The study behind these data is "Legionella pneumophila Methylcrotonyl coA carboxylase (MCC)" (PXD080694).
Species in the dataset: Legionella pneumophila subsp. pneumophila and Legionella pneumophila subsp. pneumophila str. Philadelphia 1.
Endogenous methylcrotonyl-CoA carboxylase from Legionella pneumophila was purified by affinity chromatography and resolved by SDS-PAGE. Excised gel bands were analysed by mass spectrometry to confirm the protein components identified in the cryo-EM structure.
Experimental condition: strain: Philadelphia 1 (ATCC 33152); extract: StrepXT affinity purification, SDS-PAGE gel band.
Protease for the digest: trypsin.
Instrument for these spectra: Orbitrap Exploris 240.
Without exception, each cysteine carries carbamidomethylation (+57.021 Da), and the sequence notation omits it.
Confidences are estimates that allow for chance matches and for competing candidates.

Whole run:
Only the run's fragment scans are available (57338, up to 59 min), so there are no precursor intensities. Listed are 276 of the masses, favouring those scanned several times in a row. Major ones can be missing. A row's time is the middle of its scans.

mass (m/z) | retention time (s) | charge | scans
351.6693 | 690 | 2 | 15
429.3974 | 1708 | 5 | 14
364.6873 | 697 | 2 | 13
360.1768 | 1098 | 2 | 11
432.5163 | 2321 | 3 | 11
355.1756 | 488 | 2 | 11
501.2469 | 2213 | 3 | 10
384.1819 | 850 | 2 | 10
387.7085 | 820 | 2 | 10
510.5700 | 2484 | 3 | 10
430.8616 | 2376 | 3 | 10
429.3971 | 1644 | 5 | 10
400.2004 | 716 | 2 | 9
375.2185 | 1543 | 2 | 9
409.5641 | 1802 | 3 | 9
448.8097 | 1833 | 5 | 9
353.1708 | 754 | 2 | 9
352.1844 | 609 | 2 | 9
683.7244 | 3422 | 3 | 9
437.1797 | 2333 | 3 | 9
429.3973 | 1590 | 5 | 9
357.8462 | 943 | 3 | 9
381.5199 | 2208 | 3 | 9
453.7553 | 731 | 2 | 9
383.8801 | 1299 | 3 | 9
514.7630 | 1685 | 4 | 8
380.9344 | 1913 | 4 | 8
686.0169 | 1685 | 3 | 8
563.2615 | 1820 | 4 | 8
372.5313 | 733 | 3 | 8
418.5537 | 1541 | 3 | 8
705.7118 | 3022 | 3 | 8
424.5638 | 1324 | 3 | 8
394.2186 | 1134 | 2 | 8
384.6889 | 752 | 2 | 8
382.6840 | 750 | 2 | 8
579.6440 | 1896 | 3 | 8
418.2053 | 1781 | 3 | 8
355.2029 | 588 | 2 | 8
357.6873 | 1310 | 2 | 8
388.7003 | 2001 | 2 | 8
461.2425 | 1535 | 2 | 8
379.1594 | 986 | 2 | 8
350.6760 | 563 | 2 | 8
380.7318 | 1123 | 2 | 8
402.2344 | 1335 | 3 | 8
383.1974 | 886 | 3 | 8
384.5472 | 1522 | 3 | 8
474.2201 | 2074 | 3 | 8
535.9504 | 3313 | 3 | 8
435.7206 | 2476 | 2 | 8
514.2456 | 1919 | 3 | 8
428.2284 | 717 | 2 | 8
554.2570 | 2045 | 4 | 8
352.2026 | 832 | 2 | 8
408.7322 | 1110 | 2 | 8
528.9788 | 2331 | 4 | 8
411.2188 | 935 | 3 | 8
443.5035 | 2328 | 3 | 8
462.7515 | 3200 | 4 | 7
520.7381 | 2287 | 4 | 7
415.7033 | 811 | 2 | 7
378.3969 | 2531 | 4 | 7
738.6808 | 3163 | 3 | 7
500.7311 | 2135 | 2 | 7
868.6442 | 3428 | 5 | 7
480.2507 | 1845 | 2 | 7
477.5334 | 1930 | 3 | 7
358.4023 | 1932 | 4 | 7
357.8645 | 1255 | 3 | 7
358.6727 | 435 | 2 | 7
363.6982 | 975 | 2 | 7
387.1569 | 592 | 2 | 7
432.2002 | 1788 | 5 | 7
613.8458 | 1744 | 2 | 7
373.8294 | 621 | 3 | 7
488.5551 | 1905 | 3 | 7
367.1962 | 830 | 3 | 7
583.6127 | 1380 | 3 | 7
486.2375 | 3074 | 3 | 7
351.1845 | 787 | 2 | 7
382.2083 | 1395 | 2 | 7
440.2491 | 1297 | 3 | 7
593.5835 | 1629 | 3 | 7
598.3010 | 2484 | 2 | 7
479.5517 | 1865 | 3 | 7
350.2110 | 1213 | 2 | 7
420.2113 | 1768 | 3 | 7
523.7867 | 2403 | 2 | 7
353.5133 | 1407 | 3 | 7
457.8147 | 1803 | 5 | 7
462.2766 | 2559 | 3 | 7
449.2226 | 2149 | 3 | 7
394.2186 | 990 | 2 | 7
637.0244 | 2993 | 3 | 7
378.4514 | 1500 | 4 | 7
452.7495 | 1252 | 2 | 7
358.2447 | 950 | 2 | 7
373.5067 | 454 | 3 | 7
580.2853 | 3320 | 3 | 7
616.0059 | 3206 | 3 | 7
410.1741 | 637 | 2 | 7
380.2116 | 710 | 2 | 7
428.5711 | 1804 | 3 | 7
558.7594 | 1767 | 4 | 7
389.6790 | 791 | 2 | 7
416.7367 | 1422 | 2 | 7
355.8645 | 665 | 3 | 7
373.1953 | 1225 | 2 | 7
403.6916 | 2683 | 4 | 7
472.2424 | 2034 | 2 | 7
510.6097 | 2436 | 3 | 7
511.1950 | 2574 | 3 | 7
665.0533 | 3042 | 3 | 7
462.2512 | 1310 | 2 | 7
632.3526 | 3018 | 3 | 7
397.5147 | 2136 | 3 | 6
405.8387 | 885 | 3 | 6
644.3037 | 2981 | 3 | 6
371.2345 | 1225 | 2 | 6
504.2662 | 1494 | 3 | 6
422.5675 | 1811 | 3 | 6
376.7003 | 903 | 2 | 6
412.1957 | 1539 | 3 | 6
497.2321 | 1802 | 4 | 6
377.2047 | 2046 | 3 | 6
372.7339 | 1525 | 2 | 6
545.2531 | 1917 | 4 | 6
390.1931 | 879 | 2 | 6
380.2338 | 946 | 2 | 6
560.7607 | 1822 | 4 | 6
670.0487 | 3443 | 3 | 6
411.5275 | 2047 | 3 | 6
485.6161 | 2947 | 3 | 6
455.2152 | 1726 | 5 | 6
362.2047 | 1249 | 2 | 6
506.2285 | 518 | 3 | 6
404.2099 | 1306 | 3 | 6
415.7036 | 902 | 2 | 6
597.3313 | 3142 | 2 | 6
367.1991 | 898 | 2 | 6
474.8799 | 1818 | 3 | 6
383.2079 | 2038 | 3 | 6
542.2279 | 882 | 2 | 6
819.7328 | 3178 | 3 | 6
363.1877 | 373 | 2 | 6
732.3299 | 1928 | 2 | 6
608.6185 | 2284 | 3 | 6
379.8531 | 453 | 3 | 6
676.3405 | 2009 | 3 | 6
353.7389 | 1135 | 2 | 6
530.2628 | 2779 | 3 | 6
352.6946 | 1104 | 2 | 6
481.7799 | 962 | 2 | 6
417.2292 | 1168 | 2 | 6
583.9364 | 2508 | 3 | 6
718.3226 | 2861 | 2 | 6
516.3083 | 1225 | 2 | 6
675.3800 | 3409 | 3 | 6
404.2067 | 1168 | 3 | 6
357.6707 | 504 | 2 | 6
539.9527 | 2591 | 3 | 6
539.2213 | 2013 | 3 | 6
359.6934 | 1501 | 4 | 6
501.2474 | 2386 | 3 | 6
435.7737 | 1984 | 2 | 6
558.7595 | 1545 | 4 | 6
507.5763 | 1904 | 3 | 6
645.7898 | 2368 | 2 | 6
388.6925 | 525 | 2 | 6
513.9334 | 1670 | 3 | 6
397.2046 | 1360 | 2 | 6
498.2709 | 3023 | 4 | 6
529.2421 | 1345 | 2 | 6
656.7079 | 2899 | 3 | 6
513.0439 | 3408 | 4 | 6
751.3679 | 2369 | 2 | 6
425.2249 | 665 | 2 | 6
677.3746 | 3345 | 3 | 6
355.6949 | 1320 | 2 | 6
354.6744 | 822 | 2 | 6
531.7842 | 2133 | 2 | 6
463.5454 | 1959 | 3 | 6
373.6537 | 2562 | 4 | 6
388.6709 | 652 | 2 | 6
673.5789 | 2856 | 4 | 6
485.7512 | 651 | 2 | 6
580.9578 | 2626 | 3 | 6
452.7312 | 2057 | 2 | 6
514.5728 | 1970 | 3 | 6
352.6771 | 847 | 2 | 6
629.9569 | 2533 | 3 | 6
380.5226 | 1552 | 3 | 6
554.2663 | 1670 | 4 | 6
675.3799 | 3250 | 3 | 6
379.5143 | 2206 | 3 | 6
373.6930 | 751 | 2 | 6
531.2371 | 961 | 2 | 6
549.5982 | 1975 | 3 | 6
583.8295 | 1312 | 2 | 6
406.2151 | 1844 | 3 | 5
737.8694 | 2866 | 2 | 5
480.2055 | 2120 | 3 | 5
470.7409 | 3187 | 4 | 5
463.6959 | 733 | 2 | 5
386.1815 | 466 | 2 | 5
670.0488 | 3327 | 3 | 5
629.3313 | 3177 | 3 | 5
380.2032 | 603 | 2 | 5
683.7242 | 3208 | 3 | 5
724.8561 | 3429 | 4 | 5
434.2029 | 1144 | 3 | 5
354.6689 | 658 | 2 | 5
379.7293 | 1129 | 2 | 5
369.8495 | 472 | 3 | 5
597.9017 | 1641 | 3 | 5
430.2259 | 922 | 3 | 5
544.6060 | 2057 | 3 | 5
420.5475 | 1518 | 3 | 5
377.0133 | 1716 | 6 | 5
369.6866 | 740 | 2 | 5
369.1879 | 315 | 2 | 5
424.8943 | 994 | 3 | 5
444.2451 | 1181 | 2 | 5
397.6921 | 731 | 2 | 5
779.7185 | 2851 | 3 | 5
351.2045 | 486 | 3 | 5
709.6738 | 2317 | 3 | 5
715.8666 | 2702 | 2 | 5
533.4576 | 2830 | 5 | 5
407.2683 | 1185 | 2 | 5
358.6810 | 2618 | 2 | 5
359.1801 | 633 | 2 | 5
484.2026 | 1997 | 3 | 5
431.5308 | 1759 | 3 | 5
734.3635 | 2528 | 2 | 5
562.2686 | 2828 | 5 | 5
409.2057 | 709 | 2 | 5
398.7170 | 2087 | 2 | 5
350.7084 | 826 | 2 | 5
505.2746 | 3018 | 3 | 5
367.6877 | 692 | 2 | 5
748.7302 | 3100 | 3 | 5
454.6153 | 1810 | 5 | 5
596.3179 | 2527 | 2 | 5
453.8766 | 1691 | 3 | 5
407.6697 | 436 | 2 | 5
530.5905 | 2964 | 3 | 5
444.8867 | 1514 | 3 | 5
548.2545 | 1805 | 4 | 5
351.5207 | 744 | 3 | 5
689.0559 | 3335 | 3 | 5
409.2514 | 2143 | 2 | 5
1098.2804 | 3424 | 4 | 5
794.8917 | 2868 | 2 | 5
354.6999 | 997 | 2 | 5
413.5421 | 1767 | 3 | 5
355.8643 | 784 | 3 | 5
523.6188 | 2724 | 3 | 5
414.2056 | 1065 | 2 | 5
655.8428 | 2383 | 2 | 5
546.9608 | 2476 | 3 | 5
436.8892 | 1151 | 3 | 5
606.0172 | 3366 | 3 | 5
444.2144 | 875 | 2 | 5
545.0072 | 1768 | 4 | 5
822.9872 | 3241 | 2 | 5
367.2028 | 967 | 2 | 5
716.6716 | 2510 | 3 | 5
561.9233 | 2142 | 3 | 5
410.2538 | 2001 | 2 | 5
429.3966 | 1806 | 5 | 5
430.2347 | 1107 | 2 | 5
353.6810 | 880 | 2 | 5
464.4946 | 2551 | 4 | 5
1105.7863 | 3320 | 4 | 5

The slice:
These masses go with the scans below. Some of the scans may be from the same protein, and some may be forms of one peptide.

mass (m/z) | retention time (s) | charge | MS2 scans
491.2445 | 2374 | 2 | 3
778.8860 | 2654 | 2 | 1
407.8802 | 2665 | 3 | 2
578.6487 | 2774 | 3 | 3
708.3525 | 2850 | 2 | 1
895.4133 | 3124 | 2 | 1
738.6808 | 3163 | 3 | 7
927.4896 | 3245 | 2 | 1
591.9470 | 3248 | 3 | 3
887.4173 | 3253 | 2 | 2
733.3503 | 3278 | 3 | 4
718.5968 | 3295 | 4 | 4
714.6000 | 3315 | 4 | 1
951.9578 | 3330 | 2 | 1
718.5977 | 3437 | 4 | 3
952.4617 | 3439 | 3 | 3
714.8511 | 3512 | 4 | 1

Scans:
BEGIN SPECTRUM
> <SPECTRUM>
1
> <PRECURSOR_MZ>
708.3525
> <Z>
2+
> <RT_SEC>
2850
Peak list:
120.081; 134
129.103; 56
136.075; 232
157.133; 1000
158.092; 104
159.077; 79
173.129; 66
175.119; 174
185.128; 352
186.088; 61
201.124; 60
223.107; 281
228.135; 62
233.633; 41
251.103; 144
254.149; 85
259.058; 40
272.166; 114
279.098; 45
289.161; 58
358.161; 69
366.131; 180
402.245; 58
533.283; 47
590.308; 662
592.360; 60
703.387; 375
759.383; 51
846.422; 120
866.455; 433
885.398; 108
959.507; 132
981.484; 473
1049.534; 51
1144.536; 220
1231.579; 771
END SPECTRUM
Fragment assignments: 175.119: y(1); 289.161: y(2); 402.245: y(3); 533.283: y(4); 590.308: y(5); 703.387: y(6); 866.455: y(7); 981.484: y(8); 1144.536: y(9); 1231.579: y(10); 185.128: b(2); 158.092: y(1)-17; 254.149: b(3)-18; 157.133: a(2); 173.129: int IS-28; 201.124: int IS; 223.107: int SY-28; 228.135: int IN; 251.103: int SY; 279.098: int YD; 366.131: int SYD; 136.075: Y immonium
Best hit: AISYDYLGMINR (99%)

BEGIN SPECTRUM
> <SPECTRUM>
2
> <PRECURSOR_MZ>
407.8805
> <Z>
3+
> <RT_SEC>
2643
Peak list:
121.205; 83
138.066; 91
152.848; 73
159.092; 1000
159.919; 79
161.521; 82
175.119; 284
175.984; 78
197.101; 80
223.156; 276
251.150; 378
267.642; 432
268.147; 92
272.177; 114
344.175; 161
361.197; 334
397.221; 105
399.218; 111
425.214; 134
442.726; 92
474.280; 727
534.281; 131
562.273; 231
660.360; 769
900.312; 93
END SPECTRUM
Fragment assignments: 175.119: y(1); 361.197: y(2); 474.280: y(3); 660.360: y(4); 399.218: y(5)^2; 442.726: y(6)^2; 251.150: b(2); 425.214: b(4); 562.273: b(5); 344.175: y(2)-17; 223.156: a(2); 397.221: a(4); 534.281: a(5); 159.092: W immonium
Best hit: HLSSHWIWR (99%)

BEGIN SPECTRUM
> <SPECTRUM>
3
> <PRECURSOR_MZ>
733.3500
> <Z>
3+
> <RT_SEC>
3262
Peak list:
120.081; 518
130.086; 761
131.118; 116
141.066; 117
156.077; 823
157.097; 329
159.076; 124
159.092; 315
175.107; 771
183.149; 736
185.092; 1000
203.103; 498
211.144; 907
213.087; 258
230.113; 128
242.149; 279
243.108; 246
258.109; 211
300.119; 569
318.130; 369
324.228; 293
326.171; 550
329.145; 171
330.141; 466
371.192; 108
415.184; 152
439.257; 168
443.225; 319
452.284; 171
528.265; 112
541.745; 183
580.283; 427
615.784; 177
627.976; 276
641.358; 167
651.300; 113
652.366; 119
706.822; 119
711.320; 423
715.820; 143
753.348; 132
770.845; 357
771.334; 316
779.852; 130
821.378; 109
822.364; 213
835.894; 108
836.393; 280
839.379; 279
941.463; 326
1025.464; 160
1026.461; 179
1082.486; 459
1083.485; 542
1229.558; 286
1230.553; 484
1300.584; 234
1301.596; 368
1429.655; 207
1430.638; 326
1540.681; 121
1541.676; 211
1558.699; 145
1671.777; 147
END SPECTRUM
Fragment assignments: 156.077: y(1); 243.108: y(2); 330.141: y(3); 443.225: y(4); 580.283: y(5); 711.320: y(6); 839.379: y(7); 1025.464: y(8); 1082.486: y(9); 541.745: y(9)^2; 1229.558: y(10); 1300.584: y(11); 835.894: y(14)^2; 203.103: b(2); 318.130: b(3); 415.184: b(4); 528.265: b(5); 641.358: b(6); 821.378: y(7)-18; 822.364: y(7)-17; 1540.681: y(13)-17; 770.845: y(13)-17^2; 185.092: b(2)-18; 300.119: b(3)-18; 175.107: a(2); 183.149: int PL-28; 211.144: int PL; 213.087: int DP; 230.113: int QE-28; 242.149: int LQ; 258.109: int QE; 324.228: int PLL; 326.171: int DPL; 329.145: int QEA; 371.192: int LQE; 439.257: int DPLL; 452.284: int PLLQ; 652.366: int PLLQEA; 120.081: F immonium; 159.092: W immonium; 1026.461: y(8) iso1; 1083.485: y(9) iso1; 1301.596: y(11) iso1; 1541.676: y(13)-17 iso1
Best hit: TTDPLLQEAFGWQMHLSSH (99%)

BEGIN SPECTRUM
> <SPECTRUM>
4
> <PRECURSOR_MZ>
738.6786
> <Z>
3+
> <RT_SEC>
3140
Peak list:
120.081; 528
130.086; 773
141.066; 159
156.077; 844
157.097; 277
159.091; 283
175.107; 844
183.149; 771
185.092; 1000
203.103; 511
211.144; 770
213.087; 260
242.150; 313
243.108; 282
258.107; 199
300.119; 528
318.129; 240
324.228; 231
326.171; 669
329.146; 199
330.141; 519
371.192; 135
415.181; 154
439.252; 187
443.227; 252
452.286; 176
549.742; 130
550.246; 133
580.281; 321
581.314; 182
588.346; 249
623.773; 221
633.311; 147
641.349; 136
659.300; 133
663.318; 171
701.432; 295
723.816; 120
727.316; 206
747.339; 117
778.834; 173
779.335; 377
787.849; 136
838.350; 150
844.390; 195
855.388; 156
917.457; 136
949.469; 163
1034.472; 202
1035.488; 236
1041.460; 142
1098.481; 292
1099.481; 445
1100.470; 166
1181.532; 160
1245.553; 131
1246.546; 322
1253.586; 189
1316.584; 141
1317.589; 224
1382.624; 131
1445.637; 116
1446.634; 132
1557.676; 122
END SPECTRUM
Compared with scan 3, this peptide measures about 15.99 Da heavier. Recurring here: scan 3's b(3), b(4), b(6), y(1), y(2), y(3), y(4) and y(5). Shifted by that mass, divided by the ion's charge: that scan's y(6) to 727.316, y(8) to 1041.460, y(9) to 1098.481, y(9)^2 to 549.742, y(10) to 1245.553.
Fragment assignments: 156.077: y(1); 243.108: y(2); 330.141: y(3); 443.227: y(4); 580.281: y(5); 727.316: y(6); 855.388: y(7); 1041.460: y(8); 1098.481: y(9); 549.742: y(9)^2; 1245.553: y(10); 1316.584: y(11); 1445.637: y(12); 203.103: b(2); 318.129: b(3); 415.181: b(4); 641.349: b(6); 663.318: y(6)-64; 838.350: y(7)-17; 778.834: y(13)-17^2; 185.092: b(2)-18; 300.119: b(3)-18; 175.107: a(2); 183.149: int PL-28; 211.144: int PL; 213.087: int DP; 242.150: int LQ; 258.107: int QE; 324.228: int PLL; 326.171: int DPL; 329.146: int QEA; 371.192: int LQE; 439.252: int DPLL; 452.286: int PLLQ; 120.081: F immonium; 159.091: W immonium; 550.246: y(9)^2 iso1; 1317.589: y(11) iso1; 1446.634: y(12) iso1
Best hit: TTDPLLQEAFGWQM(ox)HLSSH (98%)

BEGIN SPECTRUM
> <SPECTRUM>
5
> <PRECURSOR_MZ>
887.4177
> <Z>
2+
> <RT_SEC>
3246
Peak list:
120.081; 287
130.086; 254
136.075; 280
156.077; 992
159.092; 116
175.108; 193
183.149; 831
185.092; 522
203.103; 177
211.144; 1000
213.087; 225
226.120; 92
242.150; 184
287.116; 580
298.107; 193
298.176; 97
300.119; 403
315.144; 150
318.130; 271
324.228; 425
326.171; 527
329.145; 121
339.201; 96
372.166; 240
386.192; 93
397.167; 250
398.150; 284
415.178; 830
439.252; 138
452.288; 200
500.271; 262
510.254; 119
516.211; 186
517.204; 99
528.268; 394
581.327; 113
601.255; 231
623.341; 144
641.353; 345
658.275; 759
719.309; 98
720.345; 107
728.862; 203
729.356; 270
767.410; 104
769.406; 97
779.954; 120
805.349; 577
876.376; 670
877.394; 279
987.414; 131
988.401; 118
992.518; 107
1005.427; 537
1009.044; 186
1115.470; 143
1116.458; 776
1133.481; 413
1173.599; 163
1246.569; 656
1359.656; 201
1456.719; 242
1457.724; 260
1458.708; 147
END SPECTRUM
Compared with scan 3, this peptide measures about 424.21 Da lighter. Recurring here: that scan's b(2), b(3), b(4), b(5), b(6) and y(1). Moved by the same mass: scan 3's y(6) to 287.116 (y(2) here), y(8) to 601.255 (y(4) here), y(9) to 658.275 (y(5) here), y(10) to 805.349 (y(6) here), y(11) to 876.376 (y(7) here).
Fragment assignments: 156.077: y(1); 287.116: y(2); 601.255: y(4); 658.275: y(5); 805.349: y(6); 876.376: y(7); 1005.427: y(8); 1133.481: y(9); 1246.569: y(10); 1456.719: y(12); 728.862: y(12)^2; 203.103: b(2); 318.130: b(3); 415.178: b(4); 528.268: b(5); 641.353: b(6); 769.406: b(7); 1173.599: b(11); 1359.656: b(12); 398.150: y(3)-17; 987.414: y(8)-18; 988.401: y(8)-17; 1115.470: y(9)-18; 1116.458: y(9)-17; 720.345: y(12)-17^2; 185.092: b(2)-18; 300.119: b(3)-18; 397.167: b(4)-18; 510.254: b(5)-18; 623.341: b(6)-18; 175.108: a(2); 500.271: a(5); 183.149: int PL-28; 211.144: int PL; 213.087: int DP; 242.150: int LQ; 315.144: int WQ; 324.228: int PLL; 326.171: int DPL; 329.145: int QEA; 372.166: int GWQ; 439.252: int DPLL; 452.288: int PLLQ; 581.327: int PLLQE; 120.081: F immonium; 159.092: W immonium; 1457.724: y(12) iso1
Best hit: TTDPLLQEAFGWQMH (99%)

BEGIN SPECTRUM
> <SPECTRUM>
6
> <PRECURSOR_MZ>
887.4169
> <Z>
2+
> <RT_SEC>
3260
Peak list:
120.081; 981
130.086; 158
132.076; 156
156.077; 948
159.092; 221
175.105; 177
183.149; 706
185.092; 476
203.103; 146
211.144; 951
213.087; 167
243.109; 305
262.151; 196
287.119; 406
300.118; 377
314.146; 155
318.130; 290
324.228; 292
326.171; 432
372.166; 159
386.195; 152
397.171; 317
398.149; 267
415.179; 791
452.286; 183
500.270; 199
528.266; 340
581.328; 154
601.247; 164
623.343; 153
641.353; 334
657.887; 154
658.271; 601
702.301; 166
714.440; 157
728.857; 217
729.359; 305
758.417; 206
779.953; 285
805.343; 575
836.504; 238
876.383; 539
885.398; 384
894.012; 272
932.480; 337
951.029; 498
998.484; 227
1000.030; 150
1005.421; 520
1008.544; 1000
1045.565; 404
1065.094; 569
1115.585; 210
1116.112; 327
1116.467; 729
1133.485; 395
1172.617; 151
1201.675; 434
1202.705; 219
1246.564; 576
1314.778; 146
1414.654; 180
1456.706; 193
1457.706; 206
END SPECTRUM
Same precursor as scan 5 and at about the same time. The peaks in common include that scan's y(5), y(6), y(7), y(8), y(9), y(10), y(12) and y(12)^2.
Fragment assignments: 156.077: y(1); 287.119: y(2); 601.247: y(4); 658.271: y(5); 805.343: y(6); 876.383: y(7); 1005.421: y(8); 1133.485: y(9); 1246.564: y(10); 1456.706: y(12); 728.857: y(12)^2; 203.103: b(2); 318.130: b(3); 415.179: b(4); 528.266: b(5); 641.353: b(6); 398.149: y(3)-17; 1116.467: y(9)-17; 185.092: b(2)-18; 300.118: b(3)-18; 397.171: b(4)-18; 623.343: b(6)-18; 175.105: a(2); 500.270: a(5); 183.149: int PL-28; 211.144: int PL; 213.087: int DP; 324.228: int PLL; 326.171: int DPL; 372.166: int GWQ; 452.286: int PLLQ; 581.328: int PLLQE; 120.081: F immonium; 159.092: W immonium; 729.359: y(12)^2 iso1; 1457.706: y(12) iso1
Best hit: TTDPLLQEAFGWQMH (99%)

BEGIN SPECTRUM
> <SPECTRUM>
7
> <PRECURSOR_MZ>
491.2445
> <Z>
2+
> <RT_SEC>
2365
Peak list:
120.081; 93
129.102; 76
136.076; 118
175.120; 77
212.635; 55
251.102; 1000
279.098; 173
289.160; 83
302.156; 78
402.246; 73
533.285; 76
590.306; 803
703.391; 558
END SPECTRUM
Compared with scan 1, this peptide measures about 434.22 Da lighter. The peaks in common include that scan's y(1), y(2), y(3), y(4), y(5) and y(6).
Fragment assignments: 175.120: y(1); 289.160: y(2); 402.246: y(3); 533.285: y(4); 590.306: y(5); 703.391: y(6); 279.098: b(2); 251.102: a(2); 302.156: int LGM; 136.076: Y immonium
Best hit: DYLGMINR (99%)

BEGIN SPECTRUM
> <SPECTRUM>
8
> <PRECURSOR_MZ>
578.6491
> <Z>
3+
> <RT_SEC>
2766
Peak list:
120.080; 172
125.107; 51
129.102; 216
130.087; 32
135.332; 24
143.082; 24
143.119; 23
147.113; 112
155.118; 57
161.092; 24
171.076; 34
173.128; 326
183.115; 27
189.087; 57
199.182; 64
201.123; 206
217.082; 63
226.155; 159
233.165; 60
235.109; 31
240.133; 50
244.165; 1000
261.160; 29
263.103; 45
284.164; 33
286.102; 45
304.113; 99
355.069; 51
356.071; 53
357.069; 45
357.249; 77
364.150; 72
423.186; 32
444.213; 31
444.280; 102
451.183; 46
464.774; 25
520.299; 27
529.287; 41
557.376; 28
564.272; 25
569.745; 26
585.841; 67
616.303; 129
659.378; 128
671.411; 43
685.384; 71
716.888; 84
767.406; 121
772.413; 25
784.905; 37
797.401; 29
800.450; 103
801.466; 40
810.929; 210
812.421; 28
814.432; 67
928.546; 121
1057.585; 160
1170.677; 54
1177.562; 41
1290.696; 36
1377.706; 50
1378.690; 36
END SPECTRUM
Fragment assignments: 147.113: y(1); 244.165: y(2); 357.249: y(3); 444.280: y(4); 557.376: y(5); 671.411: y(6); 800.450: y(7); 928.546: y(8); 464.774: y(8)^2; 1057.585: y(9); 529.287: y(9)^2; 1170.677: y(10); 585.841: y(10)^2; 659.378: y(11)^2; 716.888: y(12)^2; 767.406: y(13)^2; 810.929: y(14)^2; 201.123: b(2); 564.272: b(5); 1177.562: b(10); 1377.706: b(12); 129.102: y(1)-18; 130.087: y(1)-17; 226.155: y(2)-18; 520.299: y(9)-18^2; 183.115: b(2)-18; 284.164: b(3)-18; 173.128: a(2); 161.092: int ST-28; 171.076: int ST-18; 189.087: int ST; 217.082: int TD; 233.165: int FL-28; 235.109: int DF-28; 261.160: int FL; 263.103: int DF; 286.102: int STD-18; 304.113: int STD; 364.150: int TDF; 451.183: int STDF; 120.080: F immonium
Best hit: LSTDFLEKENISLPK (80%) / LSTDFLEKESINLPK (20%)
More than one peptide fits the precursor and some of the fragments.

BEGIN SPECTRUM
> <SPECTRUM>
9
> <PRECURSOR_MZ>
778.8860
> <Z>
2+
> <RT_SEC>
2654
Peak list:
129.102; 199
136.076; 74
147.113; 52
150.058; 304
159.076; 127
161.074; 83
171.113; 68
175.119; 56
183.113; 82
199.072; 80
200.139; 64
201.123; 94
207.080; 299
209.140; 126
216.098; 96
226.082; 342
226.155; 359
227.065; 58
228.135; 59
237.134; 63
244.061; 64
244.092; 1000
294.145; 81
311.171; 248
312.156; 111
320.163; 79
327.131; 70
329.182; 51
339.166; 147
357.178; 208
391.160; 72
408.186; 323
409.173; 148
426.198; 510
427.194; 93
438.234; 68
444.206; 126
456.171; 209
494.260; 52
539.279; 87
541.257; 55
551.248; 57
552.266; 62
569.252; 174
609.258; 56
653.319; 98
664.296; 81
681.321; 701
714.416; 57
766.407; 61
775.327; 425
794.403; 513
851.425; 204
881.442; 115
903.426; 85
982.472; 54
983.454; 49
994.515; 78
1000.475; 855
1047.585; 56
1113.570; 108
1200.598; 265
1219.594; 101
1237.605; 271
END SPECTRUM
Fragment assignments: 150.058: y(1); 207.080: y(2); 320.163: y(3); 775.327: y(7); 903.426: y(8); 1000.475: y(9); 1113.570: y(10); 1200.598: y(11); 244.092: b(2); 357.178: b(3); 444.206: b(4); 994.515: b(9); 1237.605: b(11); 982.472: y(9)-18; 983.454: y(9)-17; 226.082: b(2)-18; 227.065: b(2)-17; 339.166: b(3)-18; 426.198: b(4)-18; 539.279: b(5)-18; 1219.594: b(11)-18; 216.098: a(2); 329.182: a(3); 171.113: int LG; 183.113: int IS-18; 200.139: int NI-28; 201.123: int IS; 226.155: int PK; 228.135: int NI; 327.131: int PDN; 438.234: int PKPD; 456.171: int PDNE; 569.252: int PDNEL; 681.321: int PKPDNE
Best hit: ENISLPKPDNELGM (99%)

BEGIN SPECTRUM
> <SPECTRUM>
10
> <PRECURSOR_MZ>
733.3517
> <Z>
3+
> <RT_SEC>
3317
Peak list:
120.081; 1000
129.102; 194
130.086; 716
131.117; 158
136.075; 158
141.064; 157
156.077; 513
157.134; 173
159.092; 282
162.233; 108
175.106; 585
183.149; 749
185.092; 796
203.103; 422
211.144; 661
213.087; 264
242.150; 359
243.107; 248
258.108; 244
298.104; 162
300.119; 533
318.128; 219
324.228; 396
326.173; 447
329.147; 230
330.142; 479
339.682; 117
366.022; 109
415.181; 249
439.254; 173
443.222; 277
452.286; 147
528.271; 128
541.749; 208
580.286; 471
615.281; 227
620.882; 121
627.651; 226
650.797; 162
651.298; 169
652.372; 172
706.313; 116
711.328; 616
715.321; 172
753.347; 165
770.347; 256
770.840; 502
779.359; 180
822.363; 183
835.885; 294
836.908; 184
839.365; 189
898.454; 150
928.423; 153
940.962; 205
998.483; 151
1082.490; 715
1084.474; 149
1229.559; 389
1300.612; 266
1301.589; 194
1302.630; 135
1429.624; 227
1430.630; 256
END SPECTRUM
Same precursor as scan 3. The peaks in common include scan 3's y(4), y(5), y(6), y(9), y(9)^2, y(10), y(11) and y(14)^2.
Fragment assignments: 156.077: y(1); 243.107: y(2); 330.142: y(3); 443.222: y(4); 580.286: y(5); 711.328: y(6); 1082.490: y(9); 541.749: y(9)^2; 1229.559: y(10); 615.281: y(10)^2; 1300.612: y(11); 650.797: y(11)^2; 1429.624: y(12); 715.321: y(12)^2; 779.359: y(13)^2; 835.885: y(14)^2; 940.962: y(16)^2; 998.483: y(17)^2; 203.103: b(2); 318.128: b(3); 415.181: b(4); 528.271: b(5); 898.454: b(8); 822.363: y(7)-17; 706.313: y(12)-18^2; 770.347: y(13)-18^2; 770.840: y(13)-17^2; 185.092: b(2)-18; 300.119: b(3)-18; 175.106: a(2); 183.149: int PL-28; 211.144: int PL; 213.087: int DP; 242.150: int LQ; 258.108: int QE; 324.228: int PLL; 326.173: int DPL; 329.147: int QEA; 439.254: int DPLL; 452.286: int PLLQ; 652.372: int PLLQEA; 120.081: F immonium; 159.092: W immonium; 651.298: y(11)^2 iso1; 1430.630: y(12) iso1
Best hit: TTDPLLQEAFGWQMHLSSH (99%)

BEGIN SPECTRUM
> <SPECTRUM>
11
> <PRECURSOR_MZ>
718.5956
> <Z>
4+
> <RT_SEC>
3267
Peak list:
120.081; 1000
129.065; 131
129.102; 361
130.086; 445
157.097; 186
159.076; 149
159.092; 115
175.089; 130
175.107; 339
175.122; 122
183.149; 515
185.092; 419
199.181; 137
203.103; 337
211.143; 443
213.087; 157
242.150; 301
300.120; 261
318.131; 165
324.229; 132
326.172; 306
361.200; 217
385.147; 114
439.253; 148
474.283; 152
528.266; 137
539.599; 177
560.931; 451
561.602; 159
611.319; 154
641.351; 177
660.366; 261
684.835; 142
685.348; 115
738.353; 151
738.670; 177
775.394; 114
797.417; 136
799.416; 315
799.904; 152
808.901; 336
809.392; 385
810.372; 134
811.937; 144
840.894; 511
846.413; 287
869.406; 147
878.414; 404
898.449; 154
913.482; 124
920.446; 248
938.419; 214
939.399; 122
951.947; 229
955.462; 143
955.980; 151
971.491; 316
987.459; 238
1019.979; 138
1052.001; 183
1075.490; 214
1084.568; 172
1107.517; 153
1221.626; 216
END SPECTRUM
Against scan 4, the neutral mass is about 657.34 Da heavier. Shared peaks include scan 4's b(2), b(3) and b(6). Moved by the same mass, divided by the ion's charge: scan 4's y(9)^2 to 878.414 (y(13)^2 here).
Fragment assignments: 361.200: y(2); 474.283: y(3); 660.366: y(4); 797.417: y(5); 971.491: y(7); 1084.568: y(8); 1221.626: y(9); 611.319: y(9)^2; 684.835: y(10)^2; 878.414: y(13)^2; 951.947: y(14)^2; 987.459: y(15)^2; 1052.001: y(16)^2; 203.103: b(2); 318.131: b(3); 528.266: b(5); 641.351: b(6); 898.449: b(8); 840.894: y(12)-18^2; 846.413: y(13)-64^2; 869.406: y(13)-18^2; 955.462: y(15)-64^2; 1107.517: y(17)-17^2; 185.092: b(2)-18; 300.120: b(3)-18; 175.107: a(2); 183.149: int PL-28; 211.143: int PL; 213.087: int DP; 242.150: int LQ; 324.229: int PLL; 326.172: int DPL; 439.253: int DPLL; 120.081: F immonium; 159.092: W immonium
Best hit: TTDPLLQEAFGW(ox)QM(ox)HLSSHWIWR (70%)

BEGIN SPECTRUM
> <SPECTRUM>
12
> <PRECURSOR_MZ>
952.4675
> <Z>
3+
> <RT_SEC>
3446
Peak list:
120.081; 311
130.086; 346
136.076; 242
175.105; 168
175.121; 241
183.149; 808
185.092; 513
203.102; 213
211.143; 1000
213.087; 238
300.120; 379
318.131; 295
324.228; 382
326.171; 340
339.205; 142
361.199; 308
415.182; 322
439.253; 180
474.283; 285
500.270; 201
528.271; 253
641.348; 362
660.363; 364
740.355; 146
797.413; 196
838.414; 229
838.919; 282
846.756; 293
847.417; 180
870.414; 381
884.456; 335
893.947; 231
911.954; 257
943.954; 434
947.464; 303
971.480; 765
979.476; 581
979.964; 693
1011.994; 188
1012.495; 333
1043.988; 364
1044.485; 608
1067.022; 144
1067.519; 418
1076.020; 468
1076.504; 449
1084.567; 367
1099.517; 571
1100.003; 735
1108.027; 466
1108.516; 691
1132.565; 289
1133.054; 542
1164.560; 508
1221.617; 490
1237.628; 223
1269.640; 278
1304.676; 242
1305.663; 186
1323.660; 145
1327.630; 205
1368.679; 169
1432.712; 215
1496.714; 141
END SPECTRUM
Compared with scan 4, this peptide measures about 641.37 Da heavier. Shared peaks include scan 4's b(2), b(3), b(4) and b(6). Shifted by that mass, divided by the ion's charge: scan 4's y(2) to 884.456 (y(6) here), y(6) to 1368.679 (y(10) here), y(9)^2 to 870.414 (y(13)^2 here).
Fragment assignments: 175.121: y(1); 361.199: y(2); 474.283: y(3); 660.363: y(4); 797.413: y(5); 884.456: y(6); 971.480: y(7); 1084.567: y(8); 1221.617: y(9); 1368.679: y(10); 1496.714: y(11); 870.414: y(13)^2; 943.954: y(14)^2; 979.476: y(15)^2; 1043.988: y(16)^2; 1108.027: y(17)^2; 1164.560: y(18)^2; 1269.640: y(20)^2; 846.756: y(20)^3; 203.102: b(2); 318.131: b(3); 415.182: b(4); 528.271: b(5); 641.348: b(6); 1304.676: y(10)-64; 740.355: y(11)-17^2; 838.414: y(13)-64^2; 911.954: y(14)-64^2; 947.464: y(15)-64^2; 1011.994: y(16)-64^2; 1076.020: y(17)-64^2; 1132.565: y(18)-64^2; 1237.628: y(20)-64^2; 185.092: b(2)-18; 300.120: b(3)-18; 1099.517: b(10)-17; 175.105: a(2); 500.270: a(5); 183.149: int PL-28; 211.143: int PL; 213.087: int DP; 324.228: int PLL; 326.171: int DPL; 439.253: int DPLL; 120.081: F immonium; 838.919: y(13)-64^2 iso1; 1012.495: y(16)-64^2 iso1; 1044.485: y(16)^2 iso1
Best hit: TTDPLLQEAFGWQM(ox)HLSSHWIWR (85%)

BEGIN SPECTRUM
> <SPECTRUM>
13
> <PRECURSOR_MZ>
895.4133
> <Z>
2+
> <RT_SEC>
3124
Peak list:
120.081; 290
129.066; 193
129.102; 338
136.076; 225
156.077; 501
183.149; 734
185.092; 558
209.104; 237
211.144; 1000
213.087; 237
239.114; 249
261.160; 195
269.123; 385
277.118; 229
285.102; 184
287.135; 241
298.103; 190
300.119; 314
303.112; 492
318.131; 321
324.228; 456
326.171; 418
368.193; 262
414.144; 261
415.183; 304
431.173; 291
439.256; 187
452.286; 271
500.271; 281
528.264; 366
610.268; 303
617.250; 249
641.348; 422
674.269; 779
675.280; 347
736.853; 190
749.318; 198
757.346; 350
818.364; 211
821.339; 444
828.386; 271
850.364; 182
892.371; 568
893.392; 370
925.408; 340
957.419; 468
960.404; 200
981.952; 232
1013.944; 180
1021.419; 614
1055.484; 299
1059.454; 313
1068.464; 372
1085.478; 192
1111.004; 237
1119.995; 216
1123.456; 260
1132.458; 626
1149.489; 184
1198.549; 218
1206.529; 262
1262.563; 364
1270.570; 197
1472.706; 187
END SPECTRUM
Relative to scan 5, this peptide measures about 15.99 Da heavier. Recurring here: scan 5's b(3), b(4), b(5), b(6) and y(1). Shifted by that mass: that scan's y(2) to 303.112, y(4) to 617.250, y(5) to 674.269, y(6) to 821.339, y(7) to 892.371.
Fragment assignments: 156.077: y(1); 303.112: y(2); 431.173: y(3); 617.250: y(4); 674.269: y(5); 821.339: y(6); 892.371: y(7); 1021.419: y(8); 1149.489: y(9); 1262.563: y(10); 1472.706: y(12); 736.853: y(12)^2; 318.131: b(3); 415.183: b(4); 528.264: b(5); 641.348: b(6); 239.114: y(2)-64; 285.102: y(2)-18; 414.144: y(3)-17; 757.346: y(6)-64; 957.419: y(8)-64; 1085.478: y(9)-64; 1132.458: y(9)-17; 185.092: b(2)-18; 300.119: b(3)-18; 500.271: a(5); 324.228: int PLL; 326.171: int DPL; 439.256: int DPLL; 452.286: int PLLQ; 120.081: F immonium
Best hit: TTDPLLQEAFGWQM(ox)H (99%)

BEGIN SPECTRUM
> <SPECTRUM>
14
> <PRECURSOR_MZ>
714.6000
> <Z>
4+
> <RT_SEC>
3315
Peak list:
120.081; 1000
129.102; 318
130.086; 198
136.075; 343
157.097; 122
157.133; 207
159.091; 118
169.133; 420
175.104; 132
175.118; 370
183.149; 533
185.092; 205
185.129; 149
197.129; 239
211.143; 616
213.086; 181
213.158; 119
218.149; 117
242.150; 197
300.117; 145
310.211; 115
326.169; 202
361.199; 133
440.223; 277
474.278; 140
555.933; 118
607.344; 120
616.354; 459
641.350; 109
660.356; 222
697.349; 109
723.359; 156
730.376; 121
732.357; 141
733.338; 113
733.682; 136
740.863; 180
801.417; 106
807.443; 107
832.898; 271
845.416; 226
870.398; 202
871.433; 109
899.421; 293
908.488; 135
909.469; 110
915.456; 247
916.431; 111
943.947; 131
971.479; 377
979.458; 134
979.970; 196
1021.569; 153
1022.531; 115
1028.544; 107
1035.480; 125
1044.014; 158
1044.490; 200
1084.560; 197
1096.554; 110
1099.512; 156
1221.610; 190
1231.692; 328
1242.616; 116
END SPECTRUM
Same neutral mass as scan 12, at another charge, but 2 min earlier. The peaks in common include that scan's y(3), y(4), y(7), y(8), y(9), y(13)^2, y(14)^2 and y(15)^2.
Fragment assignments: 175.118: y(1); 361.199: y(2); 474.278: y(3); 660.356: y(4); 971.479: y(7); 1084.560: y(8); 1221.610: y(9); 870.398: y(13)^2; 943.947: y(14)^2; 979.458: y(15)^2; 641.350: b(6); 832.898: y(12)-18^2; 1035.480: y(16)-17^2; 185.092: b(2)-18; 300.117: b(3)-18; 1099.512: b(10)-17; 175.104: a(2); 326.169: int DPL; 120.081: F immonium; 159.091: W immonium
Best hit: TTDPLLQEAFGWQM(ox)HLSSHWIWR (70%) / TTDPLLQEAFGW(ox)QMHLSSHWIWR (25%)
The peaks do not settle the modification site.

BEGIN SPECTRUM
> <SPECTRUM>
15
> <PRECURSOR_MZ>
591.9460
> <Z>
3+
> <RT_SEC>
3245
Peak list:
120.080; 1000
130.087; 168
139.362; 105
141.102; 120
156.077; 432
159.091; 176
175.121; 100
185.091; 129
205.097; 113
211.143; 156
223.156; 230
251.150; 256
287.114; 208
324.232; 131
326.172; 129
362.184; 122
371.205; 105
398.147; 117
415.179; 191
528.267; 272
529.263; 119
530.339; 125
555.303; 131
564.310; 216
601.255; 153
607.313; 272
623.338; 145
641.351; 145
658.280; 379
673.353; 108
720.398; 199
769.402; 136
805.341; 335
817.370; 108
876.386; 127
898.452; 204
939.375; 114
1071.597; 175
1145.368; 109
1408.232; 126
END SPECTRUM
Same neutral mass as scan 6, in a different charge state and at about the same time. The peaks in common include that scan's b(5), b(6), y(1), y(2), y(4), y(5), y(6) and y(7).
Fragment assignments: 156.077: y(1); 287.114: y(2); 601.255: y(4); 658.280: y(5); 805.341: y(6); 876.386: y(7); 415.179: b(4); 528.267: b(5); 641.351: b(6); 769.402: b(7); 898.452: b(8); 398.147: y(3)-17; 185.091: b(2)-18; 623.338: b(6)-18; 205.097: int FG; 211.143: int PL; 326.172: int DPL; 120.080: F immonium; 159.091: W immonium
Best hit: TTDPLLQEAFGWQMH (99%)

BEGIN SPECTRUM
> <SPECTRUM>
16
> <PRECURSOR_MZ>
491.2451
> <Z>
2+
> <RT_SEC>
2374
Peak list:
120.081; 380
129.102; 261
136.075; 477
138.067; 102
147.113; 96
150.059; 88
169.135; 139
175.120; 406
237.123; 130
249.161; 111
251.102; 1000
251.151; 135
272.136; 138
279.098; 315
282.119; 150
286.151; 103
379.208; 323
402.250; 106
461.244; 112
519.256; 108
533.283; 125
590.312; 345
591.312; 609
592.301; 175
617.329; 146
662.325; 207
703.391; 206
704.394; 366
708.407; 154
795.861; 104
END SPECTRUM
Same precursor as scan 7 and at about the same time. Shared peaks include scan 7's b(2), y(1), y(3), y(4), y(5) and y(6).
Fragment assignments: 175.120: y(1); 402.250: y(3); 533.283: y(4); 590.312: y(5); 703.391: y(6); 279.098: b(2); 272.136: y(2)-17; 251.102: a(2); 136.075: Y immonium
Best hit: DYLGMINR (99%)

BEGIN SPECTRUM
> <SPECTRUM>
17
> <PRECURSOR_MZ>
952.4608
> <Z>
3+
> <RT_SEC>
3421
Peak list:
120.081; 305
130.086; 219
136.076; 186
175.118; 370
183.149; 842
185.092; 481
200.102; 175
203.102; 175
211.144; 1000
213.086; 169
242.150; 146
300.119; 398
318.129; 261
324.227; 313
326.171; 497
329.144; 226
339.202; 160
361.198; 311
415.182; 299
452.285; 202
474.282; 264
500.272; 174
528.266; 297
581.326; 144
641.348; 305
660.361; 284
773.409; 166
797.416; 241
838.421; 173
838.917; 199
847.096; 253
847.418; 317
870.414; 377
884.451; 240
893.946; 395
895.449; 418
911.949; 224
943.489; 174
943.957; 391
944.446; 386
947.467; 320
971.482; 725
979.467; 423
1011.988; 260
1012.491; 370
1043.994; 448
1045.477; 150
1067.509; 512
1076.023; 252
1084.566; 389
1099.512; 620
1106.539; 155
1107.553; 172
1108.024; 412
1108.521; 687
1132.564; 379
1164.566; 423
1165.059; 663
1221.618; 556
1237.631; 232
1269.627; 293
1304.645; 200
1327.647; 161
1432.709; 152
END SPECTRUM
The same precursor as scan 12 and at about the same time. The peaks in common include scan 12's y(8), y(9), y(13)^2, y(15)^2, y(16)^2, y(17)^2, y(18)^2 and y(20)^2.
Fragment assignments: 175.118: y(1); 361.198: y(2); 474.282: y(3); 660.361: y(4); 797.416: y(5); 884.451: y(6); 971.482: y(7); 1084.566: y(8); 1221.618: y(9); 870.414: y(13)^2; 979.467: y(15)^2; 1043.994: y(16)^2; 1108.024: y(17)^2; 1164.566: y(18)^2; 1269.627: y(20)^2; 203.102: b(2); 318.129: b(3); 415.182: b(4); 528.266: b(5); 641.348: b(6); 947.467: y(15)-64^2; 1011.988: y(16)-64^2; 1076.023: y(17)-64^2; 1132.564: y(18)-64^2; 1237.631: y(20)-64^2; 185.092: b(2)-18; 300.119: b(3)-18; 500.272: a(5); 183.149: int PL-28; 211.144: int PL; 213.086: int DP; 242.150: int LQ; 324.227: int PLL; 326.171: int DPL; 329.144: int QEA; 452.285: int PLLQ; 581.326: int PLLQE; 120.081: F immonium; 1012.491: y(16)-64^2 iso1; 1108.521: y(17)^2 iso1; 1165.059: y(18)^2 iso1
Best hit: TTDPLLQEAFGWQM(ox)HLSSHWIWR (95%)

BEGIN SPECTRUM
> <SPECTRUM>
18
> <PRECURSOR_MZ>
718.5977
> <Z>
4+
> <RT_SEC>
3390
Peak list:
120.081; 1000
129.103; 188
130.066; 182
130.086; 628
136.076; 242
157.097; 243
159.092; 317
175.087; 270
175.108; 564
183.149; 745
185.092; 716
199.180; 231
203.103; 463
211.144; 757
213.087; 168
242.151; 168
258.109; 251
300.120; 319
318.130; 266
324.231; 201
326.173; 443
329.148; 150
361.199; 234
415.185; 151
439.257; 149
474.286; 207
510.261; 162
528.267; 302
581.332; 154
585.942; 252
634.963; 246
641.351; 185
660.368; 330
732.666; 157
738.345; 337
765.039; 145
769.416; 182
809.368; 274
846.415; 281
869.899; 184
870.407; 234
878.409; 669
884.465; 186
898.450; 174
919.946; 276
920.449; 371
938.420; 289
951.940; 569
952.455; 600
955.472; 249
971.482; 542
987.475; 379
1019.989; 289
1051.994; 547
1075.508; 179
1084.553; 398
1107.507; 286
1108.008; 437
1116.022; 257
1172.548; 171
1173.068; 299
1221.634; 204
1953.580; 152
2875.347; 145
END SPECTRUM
Relative to scan 12, this peptide measures about 15.98 Da heavier. The peaks in common include that scan's b(6), y(2), y(3), y(4), y(6), y(7), y(8) and y(9). Shifted by that mass, divided by the ion's charge: scan 12's y(13)^2 to 878.409, y(14)^2 to 951.940, y(15)^2 to 987.475, y(16)^2 to 1051.994, y(17)^2 to 1116.022.
Fragment assignments: 361.199: y(2); 474.286: y(3); 660.368: y(4); 884.465: y(6); 971.482: y(7); 1084.553: y(8); 1221.634: y(9); 878.409: y(13)^2; 585.942: y(13)^3; 951.940: y(14)^2; 634.963: y(14)^3; 987.475: y(15)^2; 1051.994: y(16)^2; 1116.022: y(17)^2; 1172.548: y(18)^2; 203.103: b(2); 318.130: b(3); 415.185: b(4); 528.267: b(5); 641.351: b(6); 769.416: b(7); 898.450: b(8); 846.415: y(13)-64^2; 869.899: y(13)-17^2; 919.946: y(14)-64^2; 955.472: y(15)-64^2; 1019.989: y(16)-64^2; 1107.507: y(17)-17^2; 185.092: b(2)-18; 300.120: b(3)-18; 510.261: b(5)-18; 952.455: b(9)-17; 175.108: a(2); 183.149: int PL-28; 211.144: int PL; 213.087: int DP; 242.151: int LQ; 258.109: int QE; 324.231: int PLL; 326.173: int DPL; 329.148: int QEA; 439.257: int DPLL; 581.332: int PLLQE; 120.081: F immonium; 159.092: W immonium; 870.407: y(13)-17^2 iso1; 920.449: y(14)-64^2 iso1; 1108.008: y(17)-17^2 iso1
Best hit: TTDPLLQEAFGW(ox)QM(ox)HLSSHWIWR (70%)

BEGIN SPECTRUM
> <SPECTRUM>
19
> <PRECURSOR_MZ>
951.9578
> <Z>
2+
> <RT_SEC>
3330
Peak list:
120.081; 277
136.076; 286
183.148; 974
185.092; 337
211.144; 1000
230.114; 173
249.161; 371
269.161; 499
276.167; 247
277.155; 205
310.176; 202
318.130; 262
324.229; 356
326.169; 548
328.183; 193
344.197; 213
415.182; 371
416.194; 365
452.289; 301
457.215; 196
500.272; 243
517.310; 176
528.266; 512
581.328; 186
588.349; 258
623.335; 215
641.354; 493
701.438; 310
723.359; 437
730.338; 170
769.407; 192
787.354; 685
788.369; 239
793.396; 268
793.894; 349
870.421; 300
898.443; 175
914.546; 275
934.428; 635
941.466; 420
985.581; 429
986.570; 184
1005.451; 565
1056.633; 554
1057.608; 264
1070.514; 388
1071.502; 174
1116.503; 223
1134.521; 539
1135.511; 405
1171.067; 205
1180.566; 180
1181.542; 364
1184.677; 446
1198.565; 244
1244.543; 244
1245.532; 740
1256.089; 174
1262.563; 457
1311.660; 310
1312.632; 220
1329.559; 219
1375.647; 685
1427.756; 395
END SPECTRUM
Compared with scan 13, the neutral mass is about 113.09 Da heavier. Recurring here: that scan's b(3), b(4), b(5) and b(6). Shifted by that mass: scan 13's y(1) to 269.161 (y(2) here), y(2) to 416.194 (y(3) here), y(4) to 730.338 (y(5) here), y(5) to 787.354 (y(6) here), y(6) to 934.428 (y(7) here).
Fragment assignments: 269.161: y(2); 416.194: y(3); 730.338: y(5); 787.354: y(6); 934.428: y(7); 1005.451: y(8); 1262.563: y(10); 1375.647: y(11); 793.396: y(13)^2; 318.130: b(3); 415.182: b(4); 528.266: b(5); 641.354: b(6); 769.407: b(7); 898.443: b(8); 723.359: y(6)-64; 870.421: y(7)-64; 941.466: y(8)-64; 1116.503: y(9)-18; 1198.565: y(10)-64; 1244.543: y(10)-18; 1245.532: y(10)-17; 185.092: b(2)-18; 623.335: b(6)-18; 500.272: a(5); 324.229: int PLL; 326.169: int DPL; 452.289: int PLLQ; 581.328: int PLLQE; 120.081: F immonium; 793.894: y(13)^2 iso1
Best hit: TTDPLLQEAFGWQM(ox)HL (99%)

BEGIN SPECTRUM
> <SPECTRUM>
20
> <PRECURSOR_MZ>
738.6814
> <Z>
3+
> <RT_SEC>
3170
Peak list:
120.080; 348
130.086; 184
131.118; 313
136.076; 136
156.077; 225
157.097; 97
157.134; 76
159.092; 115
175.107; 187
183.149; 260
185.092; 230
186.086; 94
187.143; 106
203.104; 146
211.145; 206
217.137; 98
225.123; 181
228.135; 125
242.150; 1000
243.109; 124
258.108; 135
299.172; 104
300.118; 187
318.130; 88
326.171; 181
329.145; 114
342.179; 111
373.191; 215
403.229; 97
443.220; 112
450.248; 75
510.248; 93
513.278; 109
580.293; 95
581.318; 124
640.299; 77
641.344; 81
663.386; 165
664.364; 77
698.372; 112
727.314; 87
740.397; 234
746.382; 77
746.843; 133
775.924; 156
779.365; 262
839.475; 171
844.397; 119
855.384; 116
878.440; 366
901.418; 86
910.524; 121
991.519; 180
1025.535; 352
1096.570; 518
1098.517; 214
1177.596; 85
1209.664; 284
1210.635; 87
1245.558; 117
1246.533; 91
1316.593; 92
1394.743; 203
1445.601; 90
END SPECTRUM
The same precursor as scan 4. Shared peaks include that scan's y(1), y(2), y(4), y(5), y(6), y(7), y(10) and y(11).
Fragment assignments: 156.077: y(1); 243.109: y(2); 443.220: y(4); 580.293: y(5); 727.314: y(6); 855.384: y(7); 1245.558: y(10); 1316.593: y(11); 1445.601: y(12); 203.104: b(2); 318.130: b(3); 641.344: b(6); 185.092: b(2)-18; 300.118: b(3)-18; 510.248: b(5)-18; 175.107: a(2); 326.171: int DPL; 329.145: int QEA; 120.080: F immonium; 159.092: W immonium
Best hit: TTDPLLQEAFGWQM(ox)HLSSH (98%)

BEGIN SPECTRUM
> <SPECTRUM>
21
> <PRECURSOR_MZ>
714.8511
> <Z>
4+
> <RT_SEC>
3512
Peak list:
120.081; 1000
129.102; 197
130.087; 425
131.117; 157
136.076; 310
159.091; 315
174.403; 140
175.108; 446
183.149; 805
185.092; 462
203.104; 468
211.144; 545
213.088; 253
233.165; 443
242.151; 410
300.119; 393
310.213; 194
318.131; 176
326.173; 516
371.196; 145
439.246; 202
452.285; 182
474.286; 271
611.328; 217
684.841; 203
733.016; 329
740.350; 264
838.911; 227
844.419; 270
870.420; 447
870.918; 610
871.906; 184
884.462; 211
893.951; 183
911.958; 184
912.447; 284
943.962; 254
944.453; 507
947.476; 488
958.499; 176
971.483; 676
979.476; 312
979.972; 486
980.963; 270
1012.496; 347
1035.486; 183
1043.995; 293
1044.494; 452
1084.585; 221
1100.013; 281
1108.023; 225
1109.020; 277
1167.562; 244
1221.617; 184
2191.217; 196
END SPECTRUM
Fragment assignments: 474.286: y(3); 884.462: y(6); 971.483: y(7); 1084.585: y(8); 1221.617: y(9); 611.328: y(9)^2; 684.841: y(10)^2; 870.420: y(13)^2; 943.962: y(14)^2; 979.476: y(15)^2; 1043.995: y(16)^2; 1108.023: y(17)^2; 203.104: b(2); 318.131: b(3); 740.350: y(11)-17^2; 911.958: y(14)-64^2; 947.476: y(15)-64^2; 1035.486: y(16)-17^2; 185.092: b(2)-18; 300.119: b(3)-18; 175.108: a(2); 326.173: int DPL; 371.196: int LQE; 120.081: F immonium; 159.091: W immonium; 870.918: y(13)^2 iso1; 979.972: y(15)^2 iso1; 1044.494: y(16)^2 iso1
Best hit: TTDPLLQEAFGWQM(ox)HLSSHWIWR as its M+1 isotope (95%)

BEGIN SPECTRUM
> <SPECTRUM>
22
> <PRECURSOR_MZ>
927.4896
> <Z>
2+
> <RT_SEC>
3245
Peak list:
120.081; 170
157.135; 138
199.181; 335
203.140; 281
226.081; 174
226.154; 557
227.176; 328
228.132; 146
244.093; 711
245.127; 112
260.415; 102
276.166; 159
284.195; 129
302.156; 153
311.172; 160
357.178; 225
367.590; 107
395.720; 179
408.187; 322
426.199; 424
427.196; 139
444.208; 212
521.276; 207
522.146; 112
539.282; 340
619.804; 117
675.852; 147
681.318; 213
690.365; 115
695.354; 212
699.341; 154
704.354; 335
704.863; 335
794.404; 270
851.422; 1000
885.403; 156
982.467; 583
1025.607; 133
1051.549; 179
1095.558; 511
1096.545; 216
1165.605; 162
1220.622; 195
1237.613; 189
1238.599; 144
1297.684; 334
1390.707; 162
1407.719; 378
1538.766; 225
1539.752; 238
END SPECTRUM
Compared with scan 9, the neutral mass is about 297.21 Da heavier. Recurring here: scan 9's b(2), b(3), b(4) and b(11). Moved by the same mass: that scan's y(9) to 1297.684 (y(12) here).
Fragment assignments: 203.140: y(2); 1297.684: y(12); 244.093: b(2); 357.178: b(3); 444.208: b(4); 1237.613: b(11); 675.852: b(12)^2; 1407.719: b(13); 704.354: b(13)^2; 1538.766: b(14); 226.081: b(2)-18; 426.199: b(4)-18; 539.282: b(5)-18; 1390.707: b(13)-17; 695.354: b(13)-18^2; 302.156: int LGM; 681.318: int PKPDNE
Best hit: ENISLPKPDNELGMLLA (99%)

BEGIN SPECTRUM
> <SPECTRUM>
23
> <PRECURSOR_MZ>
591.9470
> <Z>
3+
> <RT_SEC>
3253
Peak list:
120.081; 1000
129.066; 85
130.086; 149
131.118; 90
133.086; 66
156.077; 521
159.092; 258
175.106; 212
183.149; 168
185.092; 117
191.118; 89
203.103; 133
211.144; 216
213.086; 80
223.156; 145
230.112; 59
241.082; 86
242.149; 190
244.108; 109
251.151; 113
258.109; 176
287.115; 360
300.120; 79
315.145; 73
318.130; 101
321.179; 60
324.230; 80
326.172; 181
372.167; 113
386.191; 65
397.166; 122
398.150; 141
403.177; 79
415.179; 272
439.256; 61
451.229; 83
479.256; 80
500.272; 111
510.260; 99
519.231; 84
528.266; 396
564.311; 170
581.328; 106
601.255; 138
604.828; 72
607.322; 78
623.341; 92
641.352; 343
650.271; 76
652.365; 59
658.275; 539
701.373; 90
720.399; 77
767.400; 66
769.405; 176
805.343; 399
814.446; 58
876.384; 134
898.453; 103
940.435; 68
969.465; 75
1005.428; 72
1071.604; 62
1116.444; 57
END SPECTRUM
Same neutral mass as scan 6, in a different charge state and at about the same time. Shared peaks include that scan's b(6), y(1), y(2), y(4), y(5), y(6), y(7) and y(8).
Fragment assignments: 156.077: y(1); 287.115: y(2); 601.255: y(4); 658.275: y(5); 805.343: y(6); 403.177: y(6)^2; 876.384: y(7); 1005.428: y(8); 203.103: b(2); 318.130: b(3); 415.179: b(4); 528.266: b(5); 641.352: b(6); 769.405: b(7); 898.453: b(8); 398.150: y(3)-17; 1116.444: y(9)-17; 185.092: b(2)-18; 300.120: b(3)-18; 397.166: b(4)-18; 510.260: b(5)-18; 623.341: b(6)-18; 175.106: a(2); 500.272: a(5); 183.149: int PL-28; 211.144: int PL; 213.086: int DP; 230.112: int QE-28; 242.149: int LQ; 244.108: int GW; 258.109: int QE; 315.145: int WQ; 324.230: int PLL; 326.172: int DPL; 372.167: int GWQ; 439.256: int DPLL; 581.328: int PLLQE; 652.365: int PLLQEA; 120.081: F immonium; 159.092: W immonium
Best hit: TTDPLLQEAFGWQMH (99%)

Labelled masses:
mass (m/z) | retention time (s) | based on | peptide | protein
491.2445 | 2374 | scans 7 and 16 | DYLGMINR | Biotin carboxylase (Q5ZUG9)
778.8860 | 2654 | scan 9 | ENISLPKPDNELGM | Biotin carboxylase (Q5ZUG9)
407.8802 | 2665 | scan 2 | HLSSHWIWR | Biotin carboxylase (Q5ZUG9)
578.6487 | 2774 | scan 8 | LSTDFLEKENISLPK (uncertain) | Biotin carboxylase (Q5ZUG9), if the peptide is right
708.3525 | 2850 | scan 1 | AISYDYLGMINR | Biotin carboxylase (Q5ZUG9)
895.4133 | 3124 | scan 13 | TTDPLLQEAFGWQM(ox)H | Biotin carboxylase (Q5ZUG9)
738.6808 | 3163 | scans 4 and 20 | TTDPLLQEAFGWQM(ox)HLSSH | Biotin carboxylase (Q5ZUG9)
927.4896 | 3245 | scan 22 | ENISLPKPDNELGMLLA | Biotin carboxylase (Q5ZUG9)
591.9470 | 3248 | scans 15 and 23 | TTDPLLQEAFGWQMH | Biotin carboxylase (Q5ZUG9)
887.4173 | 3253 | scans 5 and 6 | TTDPLLQEAFGWQMH | Biotin carboxylase (Q5ZUG9)
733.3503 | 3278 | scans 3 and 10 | TTDPLLQEAFGWQMHLSSH | Biotin carboxylase (Q5ZUG9)
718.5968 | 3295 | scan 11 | TTDPLLQEAFGW(ox)QM(ox)HLSSHWIWR (uncertain) | Biotin carboxylase (Q5ZUG9), if the peptide is right
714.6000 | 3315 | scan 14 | TTDPLLQEAFGWQM(ox)HLSSHWIWR (site uncertain) | Biotin carboxylase (Q5ZUG9)
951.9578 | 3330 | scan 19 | TTDPLLQEAFGWQM(ox)HL | Biotin carboxylase (Q5ZUG9)
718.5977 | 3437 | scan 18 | TTDPLLQEAFGW(ox)QM(ox)HLSSHWIWR (uncertain) | Biotin carboxylase (Q5ZUG9), if the peptide is right
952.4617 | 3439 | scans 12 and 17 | TTDPLLQEAFGWQM(ox)HLSSHWIWR | Biotin carboxylase (Q5ZUG9)
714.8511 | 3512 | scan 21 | TTDPLLQEAFGWQM(ox)HLSSHWIWR as its M+1 isotope | Biotin carboxylase (Q5ZUG9)

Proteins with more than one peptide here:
- Scans 1, 2, 3, 4, 5, 6, 7, 9, 10, 12, 13, 14, 15, 16, 17, 19, 20, 21, 22 and 23: 9 peptides of Biotin carboxylase (lpg1829, Q5ZUG9). These scans cover residues 467-517 of its 677 residues. Scans 8, 11 and 18 may belong here too.